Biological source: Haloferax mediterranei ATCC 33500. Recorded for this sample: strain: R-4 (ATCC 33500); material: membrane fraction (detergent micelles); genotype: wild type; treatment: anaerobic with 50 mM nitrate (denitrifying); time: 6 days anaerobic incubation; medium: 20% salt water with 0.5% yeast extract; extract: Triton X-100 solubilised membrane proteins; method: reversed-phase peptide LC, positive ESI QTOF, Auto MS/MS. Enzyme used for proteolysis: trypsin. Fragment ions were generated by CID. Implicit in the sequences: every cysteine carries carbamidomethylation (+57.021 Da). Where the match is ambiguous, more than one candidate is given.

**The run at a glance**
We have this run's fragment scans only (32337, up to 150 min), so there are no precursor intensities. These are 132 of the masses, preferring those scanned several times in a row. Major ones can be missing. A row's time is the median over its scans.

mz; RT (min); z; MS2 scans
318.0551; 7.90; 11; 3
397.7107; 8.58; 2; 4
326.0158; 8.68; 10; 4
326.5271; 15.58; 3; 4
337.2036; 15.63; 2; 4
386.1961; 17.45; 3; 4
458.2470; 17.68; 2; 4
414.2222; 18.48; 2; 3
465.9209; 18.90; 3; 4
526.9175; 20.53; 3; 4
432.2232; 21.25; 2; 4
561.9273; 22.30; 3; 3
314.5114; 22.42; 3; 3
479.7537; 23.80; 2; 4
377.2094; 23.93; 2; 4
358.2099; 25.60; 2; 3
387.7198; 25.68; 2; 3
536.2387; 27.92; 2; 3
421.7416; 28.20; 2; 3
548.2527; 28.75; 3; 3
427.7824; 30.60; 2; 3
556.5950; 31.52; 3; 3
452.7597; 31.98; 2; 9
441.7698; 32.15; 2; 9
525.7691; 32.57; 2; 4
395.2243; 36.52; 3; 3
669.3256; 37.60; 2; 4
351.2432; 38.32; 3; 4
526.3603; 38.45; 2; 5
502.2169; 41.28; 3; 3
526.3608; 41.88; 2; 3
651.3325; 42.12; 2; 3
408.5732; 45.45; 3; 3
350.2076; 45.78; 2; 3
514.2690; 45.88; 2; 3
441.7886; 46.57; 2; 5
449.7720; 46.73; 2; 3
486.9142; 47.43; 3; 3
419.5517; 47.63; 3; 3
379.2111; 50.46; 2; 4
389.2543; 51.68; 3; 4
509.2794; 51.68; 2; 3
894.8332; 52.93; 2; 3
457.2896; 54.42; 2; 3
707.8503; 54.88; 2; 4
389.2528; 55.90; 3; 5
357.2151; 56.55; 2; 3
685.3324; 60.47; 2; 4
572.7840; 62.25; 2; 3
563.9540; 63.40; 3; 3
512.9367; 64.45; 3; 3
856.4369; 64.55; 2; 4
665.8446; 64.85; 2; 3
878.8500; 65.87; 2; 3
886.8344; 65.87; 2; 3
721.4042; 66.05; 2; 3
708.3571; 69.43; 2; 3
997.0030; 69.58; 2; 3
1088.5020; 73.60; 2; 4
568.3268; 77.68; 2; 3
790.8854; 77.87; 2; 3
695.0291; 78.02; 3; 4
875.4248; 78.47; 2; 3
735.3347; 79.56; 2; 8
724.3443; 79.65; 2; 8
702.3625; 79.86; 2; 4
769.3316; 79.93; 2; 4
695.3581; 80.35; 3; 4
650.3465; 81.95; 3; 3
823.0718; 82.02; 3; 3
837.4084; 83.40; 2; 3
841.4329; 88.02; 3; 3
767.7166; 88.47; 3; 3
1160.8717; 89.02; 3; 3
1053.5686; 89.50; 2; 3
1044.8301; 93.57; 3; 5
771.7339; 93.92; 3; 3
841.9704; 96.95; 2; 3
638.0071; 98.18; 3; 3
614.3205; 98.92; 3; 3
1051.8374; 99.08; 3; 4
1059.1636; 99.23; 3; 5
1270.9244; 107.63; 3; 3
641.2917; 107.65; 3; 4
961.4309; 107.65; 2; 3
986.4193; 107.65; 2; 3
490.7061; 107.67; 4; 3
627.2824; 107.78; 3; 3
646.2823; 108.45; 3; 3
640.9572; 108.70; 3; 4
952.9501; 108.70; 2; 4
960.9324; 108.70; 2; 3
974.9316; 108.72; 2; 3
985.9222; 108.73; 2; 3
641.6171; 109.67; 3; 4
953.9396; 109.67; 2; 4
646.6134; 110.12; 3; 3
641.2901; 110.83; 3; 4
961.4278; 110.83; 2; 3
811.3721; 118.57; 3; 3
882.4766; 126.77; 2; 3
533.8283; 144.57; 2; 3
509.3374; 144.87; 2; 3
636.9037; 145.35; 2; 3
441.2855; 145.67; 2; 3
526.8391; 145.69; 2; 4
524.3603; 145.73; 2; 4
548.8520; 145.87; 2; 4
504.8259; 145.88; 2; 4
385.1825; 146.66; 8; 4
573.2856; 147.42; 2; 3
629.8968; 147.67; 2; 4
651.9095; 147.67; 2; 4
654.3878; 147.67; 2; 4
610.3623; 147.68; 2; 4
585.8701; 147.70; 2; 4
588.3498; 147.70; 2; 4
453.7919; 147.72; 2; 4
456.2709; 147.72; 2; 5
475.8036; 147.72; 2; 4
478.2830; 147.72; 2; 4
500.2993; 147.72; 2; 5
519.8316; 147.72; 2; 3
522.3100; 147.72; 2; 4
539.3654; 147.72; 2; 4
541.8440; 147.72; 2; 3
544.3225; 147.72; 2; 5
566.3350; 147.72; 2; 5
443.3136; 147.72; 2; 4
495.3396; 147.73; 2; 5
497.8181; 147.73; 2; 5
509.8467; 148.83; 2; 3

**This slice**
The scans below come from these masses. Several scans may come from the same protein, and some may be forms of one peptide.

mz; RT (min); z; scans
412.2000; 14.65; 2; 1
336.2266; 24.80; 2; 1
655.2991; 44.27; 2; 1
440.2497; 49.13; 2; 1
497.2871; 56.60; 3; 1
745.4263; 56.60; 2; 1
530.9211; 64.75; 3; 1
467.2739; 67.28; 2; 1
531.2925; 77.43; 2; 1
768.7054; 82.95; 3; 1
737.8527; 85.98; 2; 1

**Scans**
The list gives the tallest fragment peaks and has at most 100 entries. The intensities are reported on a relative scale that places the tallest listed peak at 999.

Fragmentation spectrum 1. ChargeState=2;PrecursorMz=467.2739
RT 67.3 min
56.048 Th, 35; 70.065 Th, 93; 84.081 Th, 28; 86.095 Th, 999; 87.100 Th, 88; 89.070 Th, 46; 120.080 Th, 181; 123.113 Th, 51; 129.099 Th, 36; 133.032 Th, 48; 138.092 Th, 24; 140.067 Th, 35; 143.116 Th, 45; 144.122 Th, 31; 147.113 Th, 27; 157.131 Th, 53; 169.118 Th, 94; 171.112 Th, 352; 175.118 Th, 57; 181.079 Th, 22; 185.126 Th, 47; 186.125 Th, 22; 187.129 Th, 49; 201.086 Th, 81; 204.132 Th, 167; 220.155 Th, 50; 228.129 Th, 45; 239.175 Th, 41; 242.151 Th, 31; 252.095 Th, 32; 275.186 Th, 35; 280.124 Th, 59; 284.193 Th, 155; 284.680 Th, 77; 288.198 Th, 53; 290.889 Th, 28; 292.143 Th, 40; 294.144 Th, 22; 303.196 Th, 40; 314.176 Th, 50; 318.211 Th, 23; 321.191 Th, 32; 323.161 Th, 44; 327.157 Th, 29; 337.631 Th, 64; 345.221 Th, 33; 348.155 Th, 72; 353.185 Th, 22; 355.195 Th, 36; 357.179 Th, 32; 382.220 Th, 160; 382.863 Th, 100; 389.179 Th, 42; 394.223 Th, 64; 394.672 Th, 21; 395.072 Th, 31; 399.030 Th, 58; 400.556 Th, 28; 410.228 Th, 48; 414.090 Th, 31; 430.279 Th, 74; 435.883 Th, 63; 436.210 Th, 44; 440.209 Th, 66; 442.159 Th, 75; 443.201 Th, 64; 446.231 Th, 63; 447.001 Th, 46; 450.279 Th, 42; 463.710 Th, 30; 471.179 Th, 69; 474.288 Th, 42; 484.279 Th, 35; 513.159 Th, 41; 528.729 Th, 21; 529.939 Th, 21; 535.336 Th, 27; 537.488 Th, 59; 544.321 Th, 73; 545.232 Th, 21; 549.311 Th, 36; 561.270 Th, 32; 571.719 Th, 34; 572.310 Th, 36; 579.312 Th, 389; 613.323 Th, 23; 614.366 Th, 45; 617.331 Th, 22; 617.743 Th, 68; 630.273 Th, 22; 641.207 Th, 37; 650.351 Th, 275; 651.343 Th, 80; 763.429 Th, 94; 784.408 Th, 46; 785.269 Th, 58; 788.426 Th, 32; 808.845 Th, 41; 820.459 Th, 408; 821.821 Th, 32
Fragment matches:
86.095	imm. L/I
820.459	y8
579.312	y5
171.112	b2
650.351	y6
120.080	imm. F
204.132	y2
382.220	y7 2+
284.193	b3
763.429	y7
87.100	imm. L/I 13C
201.086	int(AE)
348.155	int(AEF)
157.131	int(LA-CO)
185.126	int(LA)
143.116	a2
450.279	y4
484.279	b5
242.151	int(GLA)
84.081	imm. K-NH3
147.113	y1
613.323	b6-H2O
186.125	y2-H2O
Proposed peptide: LGLAEFVGK
How sure: confident
Protein: Phosphodiesterase (HFX_1589, I3R4Y5)

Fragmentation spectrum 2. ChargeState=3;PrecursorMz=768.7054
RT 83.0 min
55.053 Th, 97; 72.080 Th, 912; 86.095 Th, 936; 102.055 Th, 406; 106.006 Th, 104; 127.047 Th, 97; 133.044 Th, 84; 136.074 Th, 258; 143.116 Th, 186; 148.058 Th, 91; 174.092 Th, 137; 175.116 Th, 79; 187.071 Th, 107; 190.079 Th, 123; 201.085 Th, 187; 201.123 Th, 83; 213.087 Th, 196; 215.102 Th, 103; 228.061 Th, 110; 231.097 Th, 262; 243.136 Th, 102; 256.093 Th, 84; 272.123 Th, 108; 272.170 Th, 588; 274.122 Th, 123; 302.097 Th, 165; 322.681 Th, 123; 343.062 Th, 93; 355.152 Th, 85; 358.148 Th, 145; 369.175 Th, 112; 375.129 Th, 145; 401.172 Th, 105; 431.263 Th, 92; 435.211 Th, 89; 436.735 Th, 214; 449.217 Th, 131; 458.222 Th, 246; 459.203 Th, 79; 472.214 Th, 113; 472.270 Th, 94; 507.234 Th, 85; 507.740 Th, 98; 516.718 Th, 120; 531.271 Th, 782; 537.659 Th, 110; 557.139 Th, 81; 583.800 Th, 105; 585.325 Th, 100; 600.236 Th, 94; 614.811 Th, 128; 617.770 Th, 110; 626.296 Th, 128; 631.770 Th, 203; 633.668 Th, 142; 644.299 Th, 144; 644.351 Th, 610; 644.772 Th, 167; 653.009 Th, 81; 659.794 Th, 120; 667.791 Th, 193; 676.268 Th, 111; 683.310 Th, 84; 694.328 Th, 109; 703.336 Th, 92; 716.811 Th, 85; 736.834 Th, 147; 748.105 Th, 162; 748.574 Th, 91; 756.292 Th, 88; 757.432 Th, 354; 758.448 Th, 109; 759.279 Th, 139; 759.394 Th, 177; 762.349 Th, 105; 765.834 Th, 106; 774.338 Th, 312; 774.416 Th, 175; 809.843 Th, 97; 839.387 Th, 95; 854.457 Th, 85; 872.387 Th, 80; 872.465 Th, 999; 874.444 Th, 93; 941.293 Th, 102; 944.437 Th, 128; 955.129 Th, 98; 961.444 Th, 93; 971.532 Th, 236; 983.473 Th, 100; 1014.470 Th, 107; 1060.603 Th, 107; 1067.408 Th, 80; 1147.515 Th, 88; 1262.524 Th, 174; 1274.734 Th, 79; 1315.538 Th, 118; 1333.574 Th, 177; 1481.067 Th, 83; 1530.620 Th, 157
Fragment matches:
872.465	y7
86.095	imm. L/I
72.080	imm. V
531.271	y4
644.351	y5
272.170	y2
102.055	a1
757.432	y6
774.338	b14 2+
231.097	b2
136.074	imm. Y
971.532	y8
436.735	y7 2+
631.770	b11 2+
213.087	b2-H2O
1333.574	b12
1262.524	b11
302.097	int(ADD)
644.299	b5
626.296	b5-H2O
274.122	int(LC)
322.681	y5 2+
1315.538	b12-H2O
472.214	b8-H2O 2+
187.071	int(AD)
1014.470	b9-H2O
215.102	int(VD)
507.740	b9-H2O 2+
961.444	b8
1147.515	b10
716.811	b13 2+
854.457	y7-H2O
683.310	b6-H2O
133.044	imm. C(cam)
175.116	y1
Proposed peptide: ETYIHGPYADDAVDILCVPR
How sure: confident
Protein: Phosphodiesterase (HFX_1589, I3R4Y5)

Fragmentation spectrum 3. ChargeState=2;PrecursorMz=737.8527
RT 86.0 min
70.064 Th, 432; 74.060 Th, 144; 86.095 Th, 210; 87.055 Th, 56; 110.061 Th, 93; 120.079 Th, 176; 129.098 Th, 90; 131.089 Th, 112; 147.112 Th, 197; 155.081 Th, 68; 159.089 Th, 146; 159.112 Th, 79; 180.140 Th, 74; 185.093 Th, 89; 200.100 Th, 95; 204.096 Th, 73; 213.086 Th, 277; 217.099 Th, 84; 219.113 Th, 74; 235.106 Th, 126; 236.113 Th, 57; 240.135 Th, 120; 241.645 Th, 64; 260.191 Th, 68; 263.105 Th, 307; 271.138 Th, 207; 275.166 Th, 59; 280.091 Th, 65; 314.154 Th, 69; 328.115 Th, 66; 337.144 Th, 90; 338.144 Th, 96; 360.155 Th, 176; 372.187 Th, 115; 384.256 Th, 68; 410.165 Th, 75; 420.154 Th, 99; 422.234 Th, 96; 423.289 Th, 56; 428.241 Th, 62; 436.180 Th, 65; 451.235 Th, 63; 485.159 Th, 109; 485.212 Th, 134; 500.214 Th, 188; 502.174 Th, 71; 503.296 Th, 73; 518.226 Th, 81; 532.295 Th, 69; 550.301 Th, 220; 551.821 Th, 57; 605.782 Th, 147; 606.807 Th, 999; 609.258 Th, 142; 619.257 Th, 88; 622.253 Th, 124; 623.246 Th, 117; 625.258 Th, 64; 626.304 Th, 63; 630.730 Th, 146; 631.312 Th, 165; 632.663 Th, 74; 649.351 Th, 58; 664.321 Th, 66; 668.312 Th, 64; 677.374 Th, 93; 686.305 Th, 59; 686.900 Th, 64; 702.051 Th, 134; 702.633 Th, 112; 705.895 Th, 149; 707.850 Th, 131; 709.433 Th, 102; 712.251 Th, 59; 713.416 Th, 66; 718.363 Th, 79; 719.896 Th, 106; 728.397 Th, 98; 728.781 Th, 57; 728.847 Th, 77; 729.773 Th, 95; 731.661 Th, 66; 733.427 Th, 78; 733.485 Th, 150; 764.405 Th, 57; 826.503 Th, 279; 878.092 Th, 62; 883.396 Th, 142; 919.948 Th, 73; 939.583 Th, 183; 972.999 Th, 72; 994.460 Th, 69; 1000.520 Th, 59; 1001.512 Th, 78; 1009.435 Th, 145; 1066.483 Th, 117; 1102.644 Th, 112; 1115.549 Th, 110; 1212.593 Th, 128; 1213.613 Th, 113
Fragment matches:
606.807	y10 2+
70.064	imm. P
263.105	b2
550.301	y4
147.112	y1
120.079	imm. F
360.155	b3
1212.593	y10
235.106	a2
622.253	b5
1115.549	y9
422.234	y3
728.847	p-H2O 2+
328.115	int(DPD)
664.321	y11 2+
451.235	int(FGFV)
1000.520	y8
Proposed peptide: FDPDFGFVQFQK
How sure: confident
Protein: Phosphodiesterase (HFX_1589, I3R4Y5)
Looks chimeric with: QAATYILDPLQIK [z=2] - b3 271.138, b4 372.187, y6 713.416, y7 826.503, y8 939.583, y9 1102.644

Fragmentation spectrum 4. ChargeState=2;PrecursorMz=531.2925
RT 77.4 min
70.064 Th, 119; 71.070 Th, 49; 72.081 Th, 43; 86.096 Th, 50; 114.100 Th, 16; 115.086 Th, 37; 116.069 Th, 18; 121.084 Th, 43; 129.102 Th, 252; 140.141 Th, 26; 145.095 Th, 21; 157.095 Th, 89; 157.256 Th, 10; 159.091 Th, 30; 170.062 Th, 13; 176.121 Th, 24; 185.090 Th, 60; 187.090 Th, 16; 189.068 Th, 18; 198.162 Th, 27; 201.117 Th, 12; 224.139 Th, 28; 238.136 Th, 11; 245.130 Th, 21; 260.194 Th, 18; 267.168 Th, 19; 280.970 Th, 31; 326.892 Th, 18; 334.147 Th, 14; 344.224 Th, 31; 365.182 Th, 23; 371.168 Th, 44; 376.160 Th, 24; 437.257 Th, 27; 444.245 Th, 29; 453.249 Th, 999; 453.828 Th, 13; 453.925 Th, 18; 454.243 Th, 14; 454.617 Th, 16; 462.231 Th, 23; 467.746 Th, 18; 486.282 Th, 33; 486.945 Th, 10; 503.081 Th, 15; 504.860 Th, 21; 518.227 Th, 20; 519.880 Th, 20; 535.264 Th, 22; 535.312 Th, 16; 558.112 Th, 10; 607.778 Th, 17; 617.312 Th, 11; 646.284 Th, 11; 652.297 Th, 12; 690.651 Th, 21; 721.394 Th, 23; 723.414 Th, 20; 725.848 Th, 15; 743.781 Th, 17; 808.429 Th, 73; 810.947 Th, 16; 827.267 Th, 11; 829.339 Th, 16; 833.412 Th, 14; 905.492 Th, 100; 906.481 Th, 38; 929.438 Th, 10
Fragment matches:
453.249	y7 2+
129.102	a2
70.064	imm. P
905.492	y7
157.095	b2
808.429	y6
185.090	int(PS)
86.096	imm. L/I
371.168	int(PSW)
72.081	imm. V
159.091	imm. W
444.245	y7-H2O 2+
721.394	y5
260.194	y2
535.312	y4
Proposed peptide: GVPSWFQIK
How sure: probable
Protein: Phosphodiesterase (HFX_1589, I3R4Y5)

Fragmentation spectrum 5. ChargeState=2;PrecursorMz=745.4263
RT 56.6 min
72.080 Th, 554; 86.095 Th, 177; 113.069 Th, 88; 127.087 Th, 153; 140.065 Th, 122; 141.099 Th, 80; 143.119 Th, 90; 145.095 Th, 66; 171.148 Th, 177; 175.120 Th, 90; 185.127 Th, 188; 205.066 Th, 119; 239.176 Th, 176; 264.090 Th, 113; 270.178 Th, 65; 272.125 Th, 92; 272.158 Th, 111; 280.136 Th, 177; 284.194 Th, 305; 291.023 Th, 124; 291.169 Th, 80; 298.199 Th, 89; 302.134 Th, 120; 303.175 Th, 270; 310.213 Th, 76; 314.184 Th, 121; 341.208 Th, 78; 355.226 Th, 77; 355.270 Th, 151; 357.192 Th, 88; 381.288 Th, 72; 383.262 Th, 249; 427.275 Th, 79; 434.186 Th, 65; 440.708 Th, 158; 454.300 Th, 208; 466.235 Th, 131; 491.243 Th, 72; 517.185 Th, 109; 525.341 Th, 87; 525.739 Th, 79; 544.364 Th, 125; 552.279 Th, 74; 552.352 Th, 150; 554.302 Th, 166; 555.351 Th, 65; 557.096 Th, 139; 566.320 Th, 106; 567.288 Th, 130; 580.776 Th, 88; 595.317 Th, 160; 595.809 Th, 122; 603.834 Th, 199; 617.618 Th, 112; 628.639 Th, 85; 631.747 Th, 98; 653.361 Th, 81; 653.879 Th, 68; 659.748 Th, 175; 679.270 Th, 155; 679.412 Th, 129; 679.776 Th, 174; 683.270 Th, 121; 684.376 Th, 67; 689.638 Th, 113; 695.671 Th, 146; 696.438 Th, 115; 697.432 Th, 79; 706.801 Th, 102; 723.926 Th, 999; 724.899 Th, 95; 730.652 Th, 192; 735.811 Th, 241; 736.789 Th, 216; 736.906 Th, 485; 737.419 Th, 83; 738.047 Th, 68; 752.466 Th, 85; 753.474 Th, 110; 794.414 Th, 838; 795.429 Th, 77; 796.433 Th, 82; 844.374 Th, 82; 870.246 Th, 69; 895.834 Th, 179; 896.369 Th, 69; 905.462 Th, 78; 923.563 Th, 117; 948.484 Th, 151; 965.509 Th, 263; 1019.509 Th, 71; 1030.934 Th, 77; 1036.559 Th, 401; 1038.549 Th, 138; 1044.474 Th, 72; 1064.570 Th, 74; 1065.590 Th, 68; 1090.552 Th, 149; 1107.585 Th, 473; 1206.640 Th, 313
Fragment matches:
794.414	y7
72.080	imm. V
736.906	p-NH3 2+
1107.585	y10
1036.559	y9
1206.640	y11
284.194	b3
303.175	y2
965.509	y8
383.262	b4
454.300	b5
603.834	y11 2+
185.127	b2
86.095	imm. L/I
554.302	y10 2+
595.317	y11-NH3 2+
948.484	y8-NH3
355.270	a4
1090.552	y10-NH3
466.235	y3
567.288	y4
679.412	b7-NH3
314.184	int(AAK(carb))
923.563	b10
696.438	b7
272.158	int(GLT)
753.474	b8
175.120	y1
525.341	b6
653.361	y12 2+
1019.509	y9-NH3
270.178	int(AVV)
Proposed peptide: LAVVAAK(carb)GGLTYQR
How sure: probable
Protein: Phosphodiesterase (HFX_1589, I3R4Y5)

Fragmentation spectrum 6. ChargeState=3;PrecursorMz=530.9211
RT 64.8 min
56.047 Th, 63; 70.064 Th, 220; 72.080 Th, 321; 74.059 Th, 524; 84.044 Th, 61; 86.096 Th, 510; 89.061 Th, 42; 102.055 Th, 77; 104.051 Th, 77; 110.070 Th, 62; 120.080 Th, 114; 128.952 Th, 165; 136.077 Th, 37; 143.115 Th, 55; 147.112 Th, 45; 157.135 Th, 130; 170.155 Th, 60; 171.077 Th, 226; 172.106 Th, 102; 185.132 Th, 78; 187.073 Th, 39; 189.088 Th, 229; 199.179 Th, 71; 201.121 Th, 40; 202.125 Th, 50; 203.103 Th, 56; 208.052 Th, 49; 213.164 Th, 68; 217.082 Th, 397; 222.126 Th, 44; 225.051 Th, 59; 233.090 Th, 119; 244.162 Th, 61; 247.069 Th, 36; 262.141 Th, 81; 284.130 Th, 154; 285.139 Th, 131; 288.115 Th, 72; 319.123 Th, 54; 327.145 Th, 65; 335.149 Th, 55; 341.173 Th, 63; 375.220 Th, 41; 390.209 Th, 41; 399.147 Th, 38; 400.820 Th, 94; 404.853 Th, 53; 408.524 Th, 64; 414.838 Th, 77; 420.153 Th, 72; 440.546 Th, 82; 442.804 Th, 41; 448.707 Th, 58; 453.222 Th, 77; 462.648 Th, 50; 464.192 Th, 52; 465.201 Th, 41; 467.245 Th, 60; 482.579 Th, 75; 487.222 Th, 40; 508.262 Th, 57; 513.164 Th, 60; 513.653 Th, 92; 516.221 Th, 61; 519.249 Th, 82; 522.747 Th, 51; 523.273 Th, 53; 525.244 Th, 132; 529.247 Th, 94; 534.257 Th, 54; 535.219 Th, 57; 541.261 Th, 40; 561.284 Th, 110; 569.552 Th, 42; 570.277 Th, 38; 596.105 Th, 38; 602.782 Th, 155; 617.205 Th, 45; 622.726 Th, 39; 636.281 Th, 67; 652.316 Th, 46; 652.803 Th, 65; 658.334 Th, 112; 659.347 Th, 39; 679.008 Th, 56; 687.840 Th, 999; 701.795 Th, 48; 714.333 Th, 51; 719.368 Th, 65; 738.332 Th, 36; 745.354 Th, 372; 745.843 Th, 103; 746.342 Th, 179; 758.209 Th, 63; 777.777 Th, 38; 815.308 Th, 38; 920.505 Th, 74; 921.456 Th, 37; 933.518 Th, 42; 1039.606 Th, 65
Fragment matches:
687.840	y12 2+
74.059	y1 2+
86.096	imm. L/I
217.082	b2
745.354	y13 2+
72.080	imm. V
189.088	a2
70.064	imm. P
602.782	y10 2+
525.244	p-NH3 3+
120.080	imm. F
658.334	y6
561.284	y5
529.247	y9 2+
262.141	y2
102.055	imm. E
288.115	b3
110.070	imm. H
84.044	imm. E-H2O
534.257	b5
652.316	y11 2+
147.112	y1
375.220	y3
Proposed peptide: TDAVFHDFPGELDK
How sure: confident
Protein: Phosphodiesterase (HFX_1589, I3R4Y5)

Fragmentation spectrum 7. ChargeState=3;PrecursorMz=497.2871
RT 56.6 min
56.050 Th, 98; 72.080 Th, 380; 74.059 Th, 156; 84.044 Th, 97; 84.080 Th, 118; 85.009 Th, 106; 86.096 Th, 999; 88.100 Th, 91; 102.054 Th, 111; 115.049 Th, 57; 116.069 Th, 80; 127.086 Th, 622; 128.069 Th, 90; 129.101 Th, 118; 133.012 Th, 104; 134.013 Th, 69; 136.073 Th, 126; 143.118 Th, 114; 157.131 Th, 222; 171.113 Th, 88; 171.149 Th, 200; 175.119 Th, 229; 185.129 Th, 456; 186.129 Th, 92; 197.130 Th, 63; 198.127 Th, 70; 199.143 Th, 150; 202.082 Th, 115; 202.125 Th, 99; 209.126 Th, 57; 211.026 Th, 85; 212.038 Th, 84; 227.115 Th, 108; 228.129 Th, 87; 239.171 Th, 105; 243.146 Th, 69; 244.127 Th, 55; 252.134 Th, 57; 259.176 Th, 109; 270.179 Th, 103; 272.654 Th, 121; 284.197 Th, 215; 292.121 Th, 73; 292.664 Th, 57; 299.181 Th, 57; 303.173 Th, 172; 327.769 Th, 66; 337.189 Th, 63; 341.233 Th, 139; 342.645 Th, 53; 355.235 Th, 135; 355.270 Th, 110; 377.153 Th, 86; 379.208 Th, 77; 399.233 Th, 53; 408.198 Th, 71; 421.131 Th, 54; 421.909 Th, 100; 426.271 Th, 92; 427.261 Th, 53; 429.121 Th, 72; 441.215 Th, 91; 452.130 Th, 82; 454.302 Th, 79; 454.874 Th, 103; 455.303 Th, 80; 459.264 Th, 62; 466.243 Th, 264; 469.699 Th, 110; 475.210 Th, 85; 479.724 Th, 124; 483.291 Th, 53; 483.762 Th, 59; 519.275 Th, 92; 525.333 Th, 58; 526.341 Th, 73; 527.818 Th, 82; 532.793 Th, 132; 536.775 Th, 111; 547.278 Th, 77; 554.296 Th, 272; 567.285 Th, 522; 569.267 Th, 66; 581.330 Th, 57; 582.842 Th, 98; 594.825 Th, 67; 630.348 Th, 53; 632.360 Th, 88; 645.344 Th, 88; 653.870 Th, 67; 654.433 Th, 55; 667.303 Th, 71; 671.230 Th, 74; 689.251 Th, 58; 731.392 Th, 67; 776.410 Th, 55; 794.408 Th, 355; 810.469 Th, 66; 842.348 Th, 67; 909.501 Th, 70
Same neutral mass as scan 5, at another charge and at about the same time. Recurring here: that scan's b5, b6, y1, y2, y3, y4, y7 and y10 2+.
Fragment matches:
86.096	imm. L/I
567.285	y4
185.129	b2
72.080	imm. V
794.408	y7
554.296	y10 2+
466.243	y3
175.119	y1
157.131	a2
284.197	b3
303.173	y2
74.059	imm. T
136.073	imm. Y
270.179	int(AVV)
84.044	imm. Q-NH3
454.302	b5
594.825	y11-H2O 2+
810.469	b9
525.333	b6
776.410	y7-H2O
399.233	int(K(carb)GGL)
Proposed peptide: LAVVAAK(carb)GGLTYQR
How sure: probable
Protein: Phosphodiesterase (HFX_1589, I3R4Y5)

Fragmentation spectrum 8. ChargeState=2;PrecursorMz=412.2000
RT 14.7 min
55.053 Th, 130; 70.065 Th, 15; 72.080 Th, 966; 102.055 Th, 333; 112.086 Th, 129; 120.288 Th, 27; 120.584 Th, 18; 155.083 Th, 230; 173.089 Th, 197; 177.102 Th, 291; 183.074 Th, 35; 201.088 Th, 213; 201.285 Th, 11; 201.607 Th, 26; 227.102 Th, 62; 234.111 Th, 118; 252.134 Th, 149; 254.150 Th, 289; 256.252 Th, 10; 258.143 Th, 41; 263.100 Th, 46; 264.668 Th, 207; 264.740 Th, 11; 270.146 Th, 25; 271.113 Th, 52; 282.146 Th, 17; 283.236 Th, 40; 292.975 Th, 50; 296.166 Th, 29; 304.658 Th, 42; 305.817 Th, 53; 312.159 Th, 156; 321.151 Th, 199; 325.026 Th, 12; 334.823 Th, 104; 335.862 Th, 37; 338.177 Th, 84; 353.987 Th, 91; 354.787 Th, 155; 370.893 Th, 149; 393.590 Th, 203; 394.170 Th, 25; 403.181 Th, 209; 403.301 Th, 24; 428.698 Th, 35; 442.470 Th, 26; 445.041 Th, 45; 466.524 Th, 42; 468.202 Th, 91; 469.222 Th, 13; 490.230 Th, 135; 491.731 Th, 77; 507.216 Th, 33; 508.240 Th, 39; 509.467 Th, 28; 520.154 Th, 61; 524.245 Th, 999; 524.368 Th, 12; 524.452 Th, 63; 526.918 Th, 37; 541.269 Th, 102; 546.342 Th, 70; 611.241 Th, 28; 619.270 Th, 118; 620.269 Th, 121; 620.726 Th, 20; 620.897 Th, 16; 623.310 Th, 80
Fragment matches:
524.245	y4
72.080	imm. V
102.055	a1
201.088	b2
321.151	y2-NH3
173.089	a2
312.159	y5 2+
112.086	imm. R-NH3
468.202	b5-H2O
338.177	y2
623.310	y5
183.074	b2-H2O
507.216	y4-NH3
282.146	b3-H2O
Proposed peptide: EAVGEYR
How sure: likely
Protein: Phosphodiesterase (HFX_1589, I3R4Y5), if the peptide is right

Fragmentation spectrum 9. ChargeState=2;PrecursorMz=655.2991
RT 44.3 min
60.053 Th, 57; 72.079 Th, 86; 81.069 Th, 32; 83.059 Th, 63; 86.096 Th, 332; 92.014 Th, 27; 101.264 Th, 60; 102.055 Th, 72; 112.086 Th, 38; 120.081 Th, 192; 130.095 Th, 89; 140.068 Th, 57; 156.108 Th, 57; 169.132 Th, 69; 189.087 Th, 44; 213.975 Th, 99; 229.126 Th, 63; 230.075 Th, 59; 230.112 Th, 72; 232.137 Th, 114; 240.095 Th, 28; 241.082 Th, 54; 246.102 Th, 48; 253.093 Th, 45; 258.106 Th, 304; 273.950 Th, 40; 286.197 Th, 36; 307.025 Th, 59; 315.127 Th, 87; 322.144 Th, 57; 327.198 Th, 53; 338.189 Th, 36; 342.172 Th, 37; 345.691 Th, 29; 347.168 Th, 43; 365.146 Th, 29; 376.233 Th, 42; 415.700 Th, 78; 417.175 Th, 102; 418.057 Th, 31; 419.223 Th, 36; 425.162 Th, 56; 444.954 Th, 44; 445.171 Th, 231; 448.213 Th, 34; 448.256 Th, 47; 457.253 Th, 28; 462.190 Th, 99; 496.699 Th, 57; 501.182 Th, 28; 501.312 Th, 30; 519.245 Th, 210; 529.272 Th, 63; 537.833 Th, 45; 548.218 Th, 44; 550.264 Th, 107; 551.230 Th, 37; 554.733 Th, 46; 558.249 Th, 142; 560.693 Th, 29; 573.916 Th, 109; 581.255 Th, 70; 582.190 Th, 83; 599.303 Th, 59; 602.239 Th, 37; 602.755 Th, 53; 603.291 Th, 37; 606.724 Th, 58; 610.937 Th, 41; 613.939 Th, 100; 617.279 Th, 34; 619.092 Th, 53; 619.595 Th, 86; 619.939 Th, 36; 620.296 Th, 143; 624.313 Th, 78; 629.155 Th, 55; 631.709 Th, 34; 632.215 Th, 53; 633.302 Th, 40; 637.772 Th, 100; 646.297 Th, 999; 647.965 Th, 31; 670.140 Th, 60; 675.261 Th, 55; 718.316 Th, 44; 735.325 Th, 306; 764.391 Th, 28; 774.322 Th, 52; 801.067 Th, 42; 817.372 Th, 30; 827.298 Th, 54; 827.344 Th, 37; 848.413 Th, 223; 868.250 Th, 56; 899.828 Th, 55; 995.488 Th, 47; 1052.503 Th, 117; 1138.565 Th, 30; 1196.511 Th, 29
Fragment matches:
646.297	p-H2O 2+
86.096	imm. L/I
735.325	y7
258.106	b2
445.171	b4-NH3
848.413	y8
519.245	y5
120.081	imm. F
620.296	y6
558.249	b5-NH3
1052.503	y10
232.137	y2
462.190	b4
315.127	b3
415.700	y8-H2O 2+
230.112	a2
102.055	imm. E
241.082	b2-NH3
774.322	b7-NH3
995.488	y9
347.168	y3
112.086	imm. R-NH3
448.213	y4
240.095	b2-H2O
Proposed peptide: QEGFLDTATDGR
How sure: probable
Protein: Phosphodiesterase (HFX_1589, I3R4Y5)

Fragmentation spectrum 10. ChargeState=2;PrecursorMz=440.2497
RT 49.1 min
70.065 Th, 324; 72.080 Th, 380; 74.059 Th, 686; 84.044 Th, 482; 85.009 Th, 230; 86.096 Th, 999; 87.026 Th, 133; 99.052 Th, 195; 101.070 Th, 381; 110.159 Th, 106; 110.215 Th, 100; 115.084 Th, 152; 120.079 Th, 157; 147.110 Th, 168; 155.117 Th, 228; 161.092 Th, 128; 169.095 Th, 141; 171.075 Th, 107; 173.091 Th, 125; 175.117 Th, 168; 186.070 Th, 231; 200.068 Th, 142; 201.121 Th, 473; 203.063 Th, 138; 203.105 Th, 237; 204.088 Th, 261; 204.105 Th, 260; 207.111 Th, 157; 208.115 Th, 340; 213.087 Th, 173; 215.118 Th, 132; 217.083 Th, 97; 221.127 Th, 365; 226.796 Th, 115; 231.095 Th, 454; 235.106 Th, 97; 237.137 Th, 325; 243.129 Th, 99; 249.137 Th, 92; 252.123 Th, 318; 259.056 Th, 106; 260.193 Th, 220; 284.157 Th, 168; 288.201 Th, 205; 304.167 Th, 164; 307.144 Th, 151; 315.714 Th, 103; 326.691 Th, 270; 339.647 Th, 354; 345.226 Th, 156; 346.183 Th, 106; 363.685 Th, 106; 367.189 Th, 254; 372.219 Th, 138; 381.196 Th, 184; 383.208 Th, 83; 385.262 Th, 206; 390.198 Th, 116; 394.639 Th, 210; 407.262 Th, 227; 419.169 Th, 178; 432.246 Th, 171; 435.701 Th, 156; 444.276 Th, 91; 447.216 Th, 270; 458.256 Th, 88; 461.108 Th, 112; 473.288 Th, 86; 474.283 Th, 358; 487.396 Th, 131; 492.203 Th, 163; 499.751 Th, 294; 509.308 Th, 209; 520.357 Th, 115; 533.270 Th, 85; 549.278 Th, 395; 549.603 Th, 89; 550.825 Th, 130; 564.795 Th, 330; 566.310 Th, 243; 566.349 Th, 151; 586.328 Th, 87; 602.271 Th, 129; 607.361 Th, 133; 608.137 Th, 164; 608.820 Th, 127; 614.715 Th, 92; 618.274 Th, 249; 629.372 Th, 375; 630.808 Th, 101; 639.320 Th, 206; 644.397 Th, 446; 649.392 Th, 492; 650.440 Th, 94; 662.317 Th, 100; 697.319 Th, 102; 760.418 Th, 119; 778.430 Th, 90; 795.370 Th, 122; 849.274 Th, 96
Fragment matches:
86.096	imm. L/I
74.059	a1
649.392	y5
84.044	imm. E-H2O
231.095	b2
203.105	a2
407.262	y3
260.193	y2
213.087	b2-H2O
147.110	y1
120.079	imm. F
602.271	b5-H2O
760.418	y6-H2O
390.198	int(ELF)
520.357	y4
778.430	y6
Proposed peptide: TEELFIK
How sure: probable
Protein: DUF58 domain-containing protein (HFX_1264, I3R417)

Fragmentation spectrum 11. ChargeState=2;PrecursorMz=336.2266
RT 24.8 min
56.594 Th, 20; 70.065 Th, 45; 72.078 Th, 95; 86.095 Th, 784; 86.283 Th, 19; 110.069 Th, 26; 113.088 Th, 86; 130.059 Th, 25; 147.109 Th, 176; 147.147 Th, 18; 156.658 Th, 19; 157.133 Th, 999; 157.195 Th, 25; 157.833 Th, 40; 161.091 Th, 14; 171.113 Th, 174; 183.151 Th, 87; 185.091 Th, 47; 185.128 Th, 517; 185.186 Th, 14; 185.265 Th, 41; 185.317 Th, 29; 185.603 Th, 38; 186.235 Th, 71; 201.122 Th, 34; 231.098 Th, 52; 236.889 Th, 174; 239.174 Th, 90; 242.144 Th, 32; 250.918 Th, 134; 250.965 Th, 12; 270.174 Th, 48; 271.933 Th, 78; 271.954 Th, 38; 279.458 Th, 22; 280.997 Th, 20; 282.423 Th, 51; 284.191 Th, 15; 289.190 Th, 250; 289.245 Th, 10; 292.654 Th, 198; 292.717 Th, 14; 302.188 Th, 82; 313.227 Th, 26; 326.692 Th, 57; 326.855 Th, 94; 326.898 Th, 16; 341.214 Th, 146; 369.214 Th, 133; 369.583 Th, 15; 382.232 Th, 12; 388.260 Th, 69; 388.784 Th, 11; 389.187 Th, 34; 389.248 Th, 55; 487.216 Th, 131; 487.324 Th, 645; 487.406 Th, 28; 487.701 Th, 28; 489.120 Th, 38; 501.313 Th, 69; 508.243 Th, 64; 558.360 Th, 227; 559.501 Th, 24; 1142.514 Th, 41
Fragment matches:
157.133	a2
86.095	imm. L/I
487.324	y5
185.128	b2
289.190	y3
558.360	y6
171.113	int(AV)
72.078	imm. V
388.260	y4
201.122	y2-NH3
Proposed peptide: LAVVAAK
How sure: probable
Protein: Phosphodiesterase (HFX_1589, I3R4Y5)

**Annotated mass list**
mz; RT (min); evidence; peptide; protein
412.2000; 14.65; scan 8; EAVGEYR (uncertain); Phosphodiesterase (I3R4Y5), if the peptide is right
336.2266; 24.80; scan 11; LAVVAAK; Phosphodiesterase (I3R4Y5)
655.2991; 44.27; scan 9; QEGFLDTATDGR; Phosphodiesterase (I3R4Y5)
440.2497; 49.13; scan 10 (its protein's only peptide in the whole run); TEELFIK; DUF58 domain-containing protein (I3R417) (rests on one peptide)
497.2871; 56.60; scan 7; LAVVAAK(carb)GGLTYQR; Phosphodiesterase (I3R4Y5)
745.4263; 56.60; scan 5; LAVVAAK(carb)GGLTYQR; Phosphodiesterase (I3R4Y5)
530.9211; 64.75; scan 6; TDAVFHDFPGELDK; Phosphodiesterase (I3R4Y5)
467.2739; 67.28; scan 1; LGLAEFVGK; Phosphodiesterase (I3R4Y5)
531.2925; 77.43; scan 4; GVPSWFQIK; Phosphodiesterase (I3R4Y5)
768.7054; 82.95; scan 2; ETYIHGPYADDAVDILCVPR; Phosphodiesterase (I3R4Y5)
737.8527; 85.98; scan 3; FDPDFGFVQFQK; Phosphodiesterase (I3R4Y5)

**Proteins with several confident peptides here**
- Scans 1, 2, 3, 4, 5, 6, 7, 9 and 11: 8 peptides of Phosphodiesterase (HFX_1589, I3R4Y5). These scans cover residues 192-217, 265-285, 305-318, 326-334 and 413-432 of its 540 residues. Scan 8 may belong here too.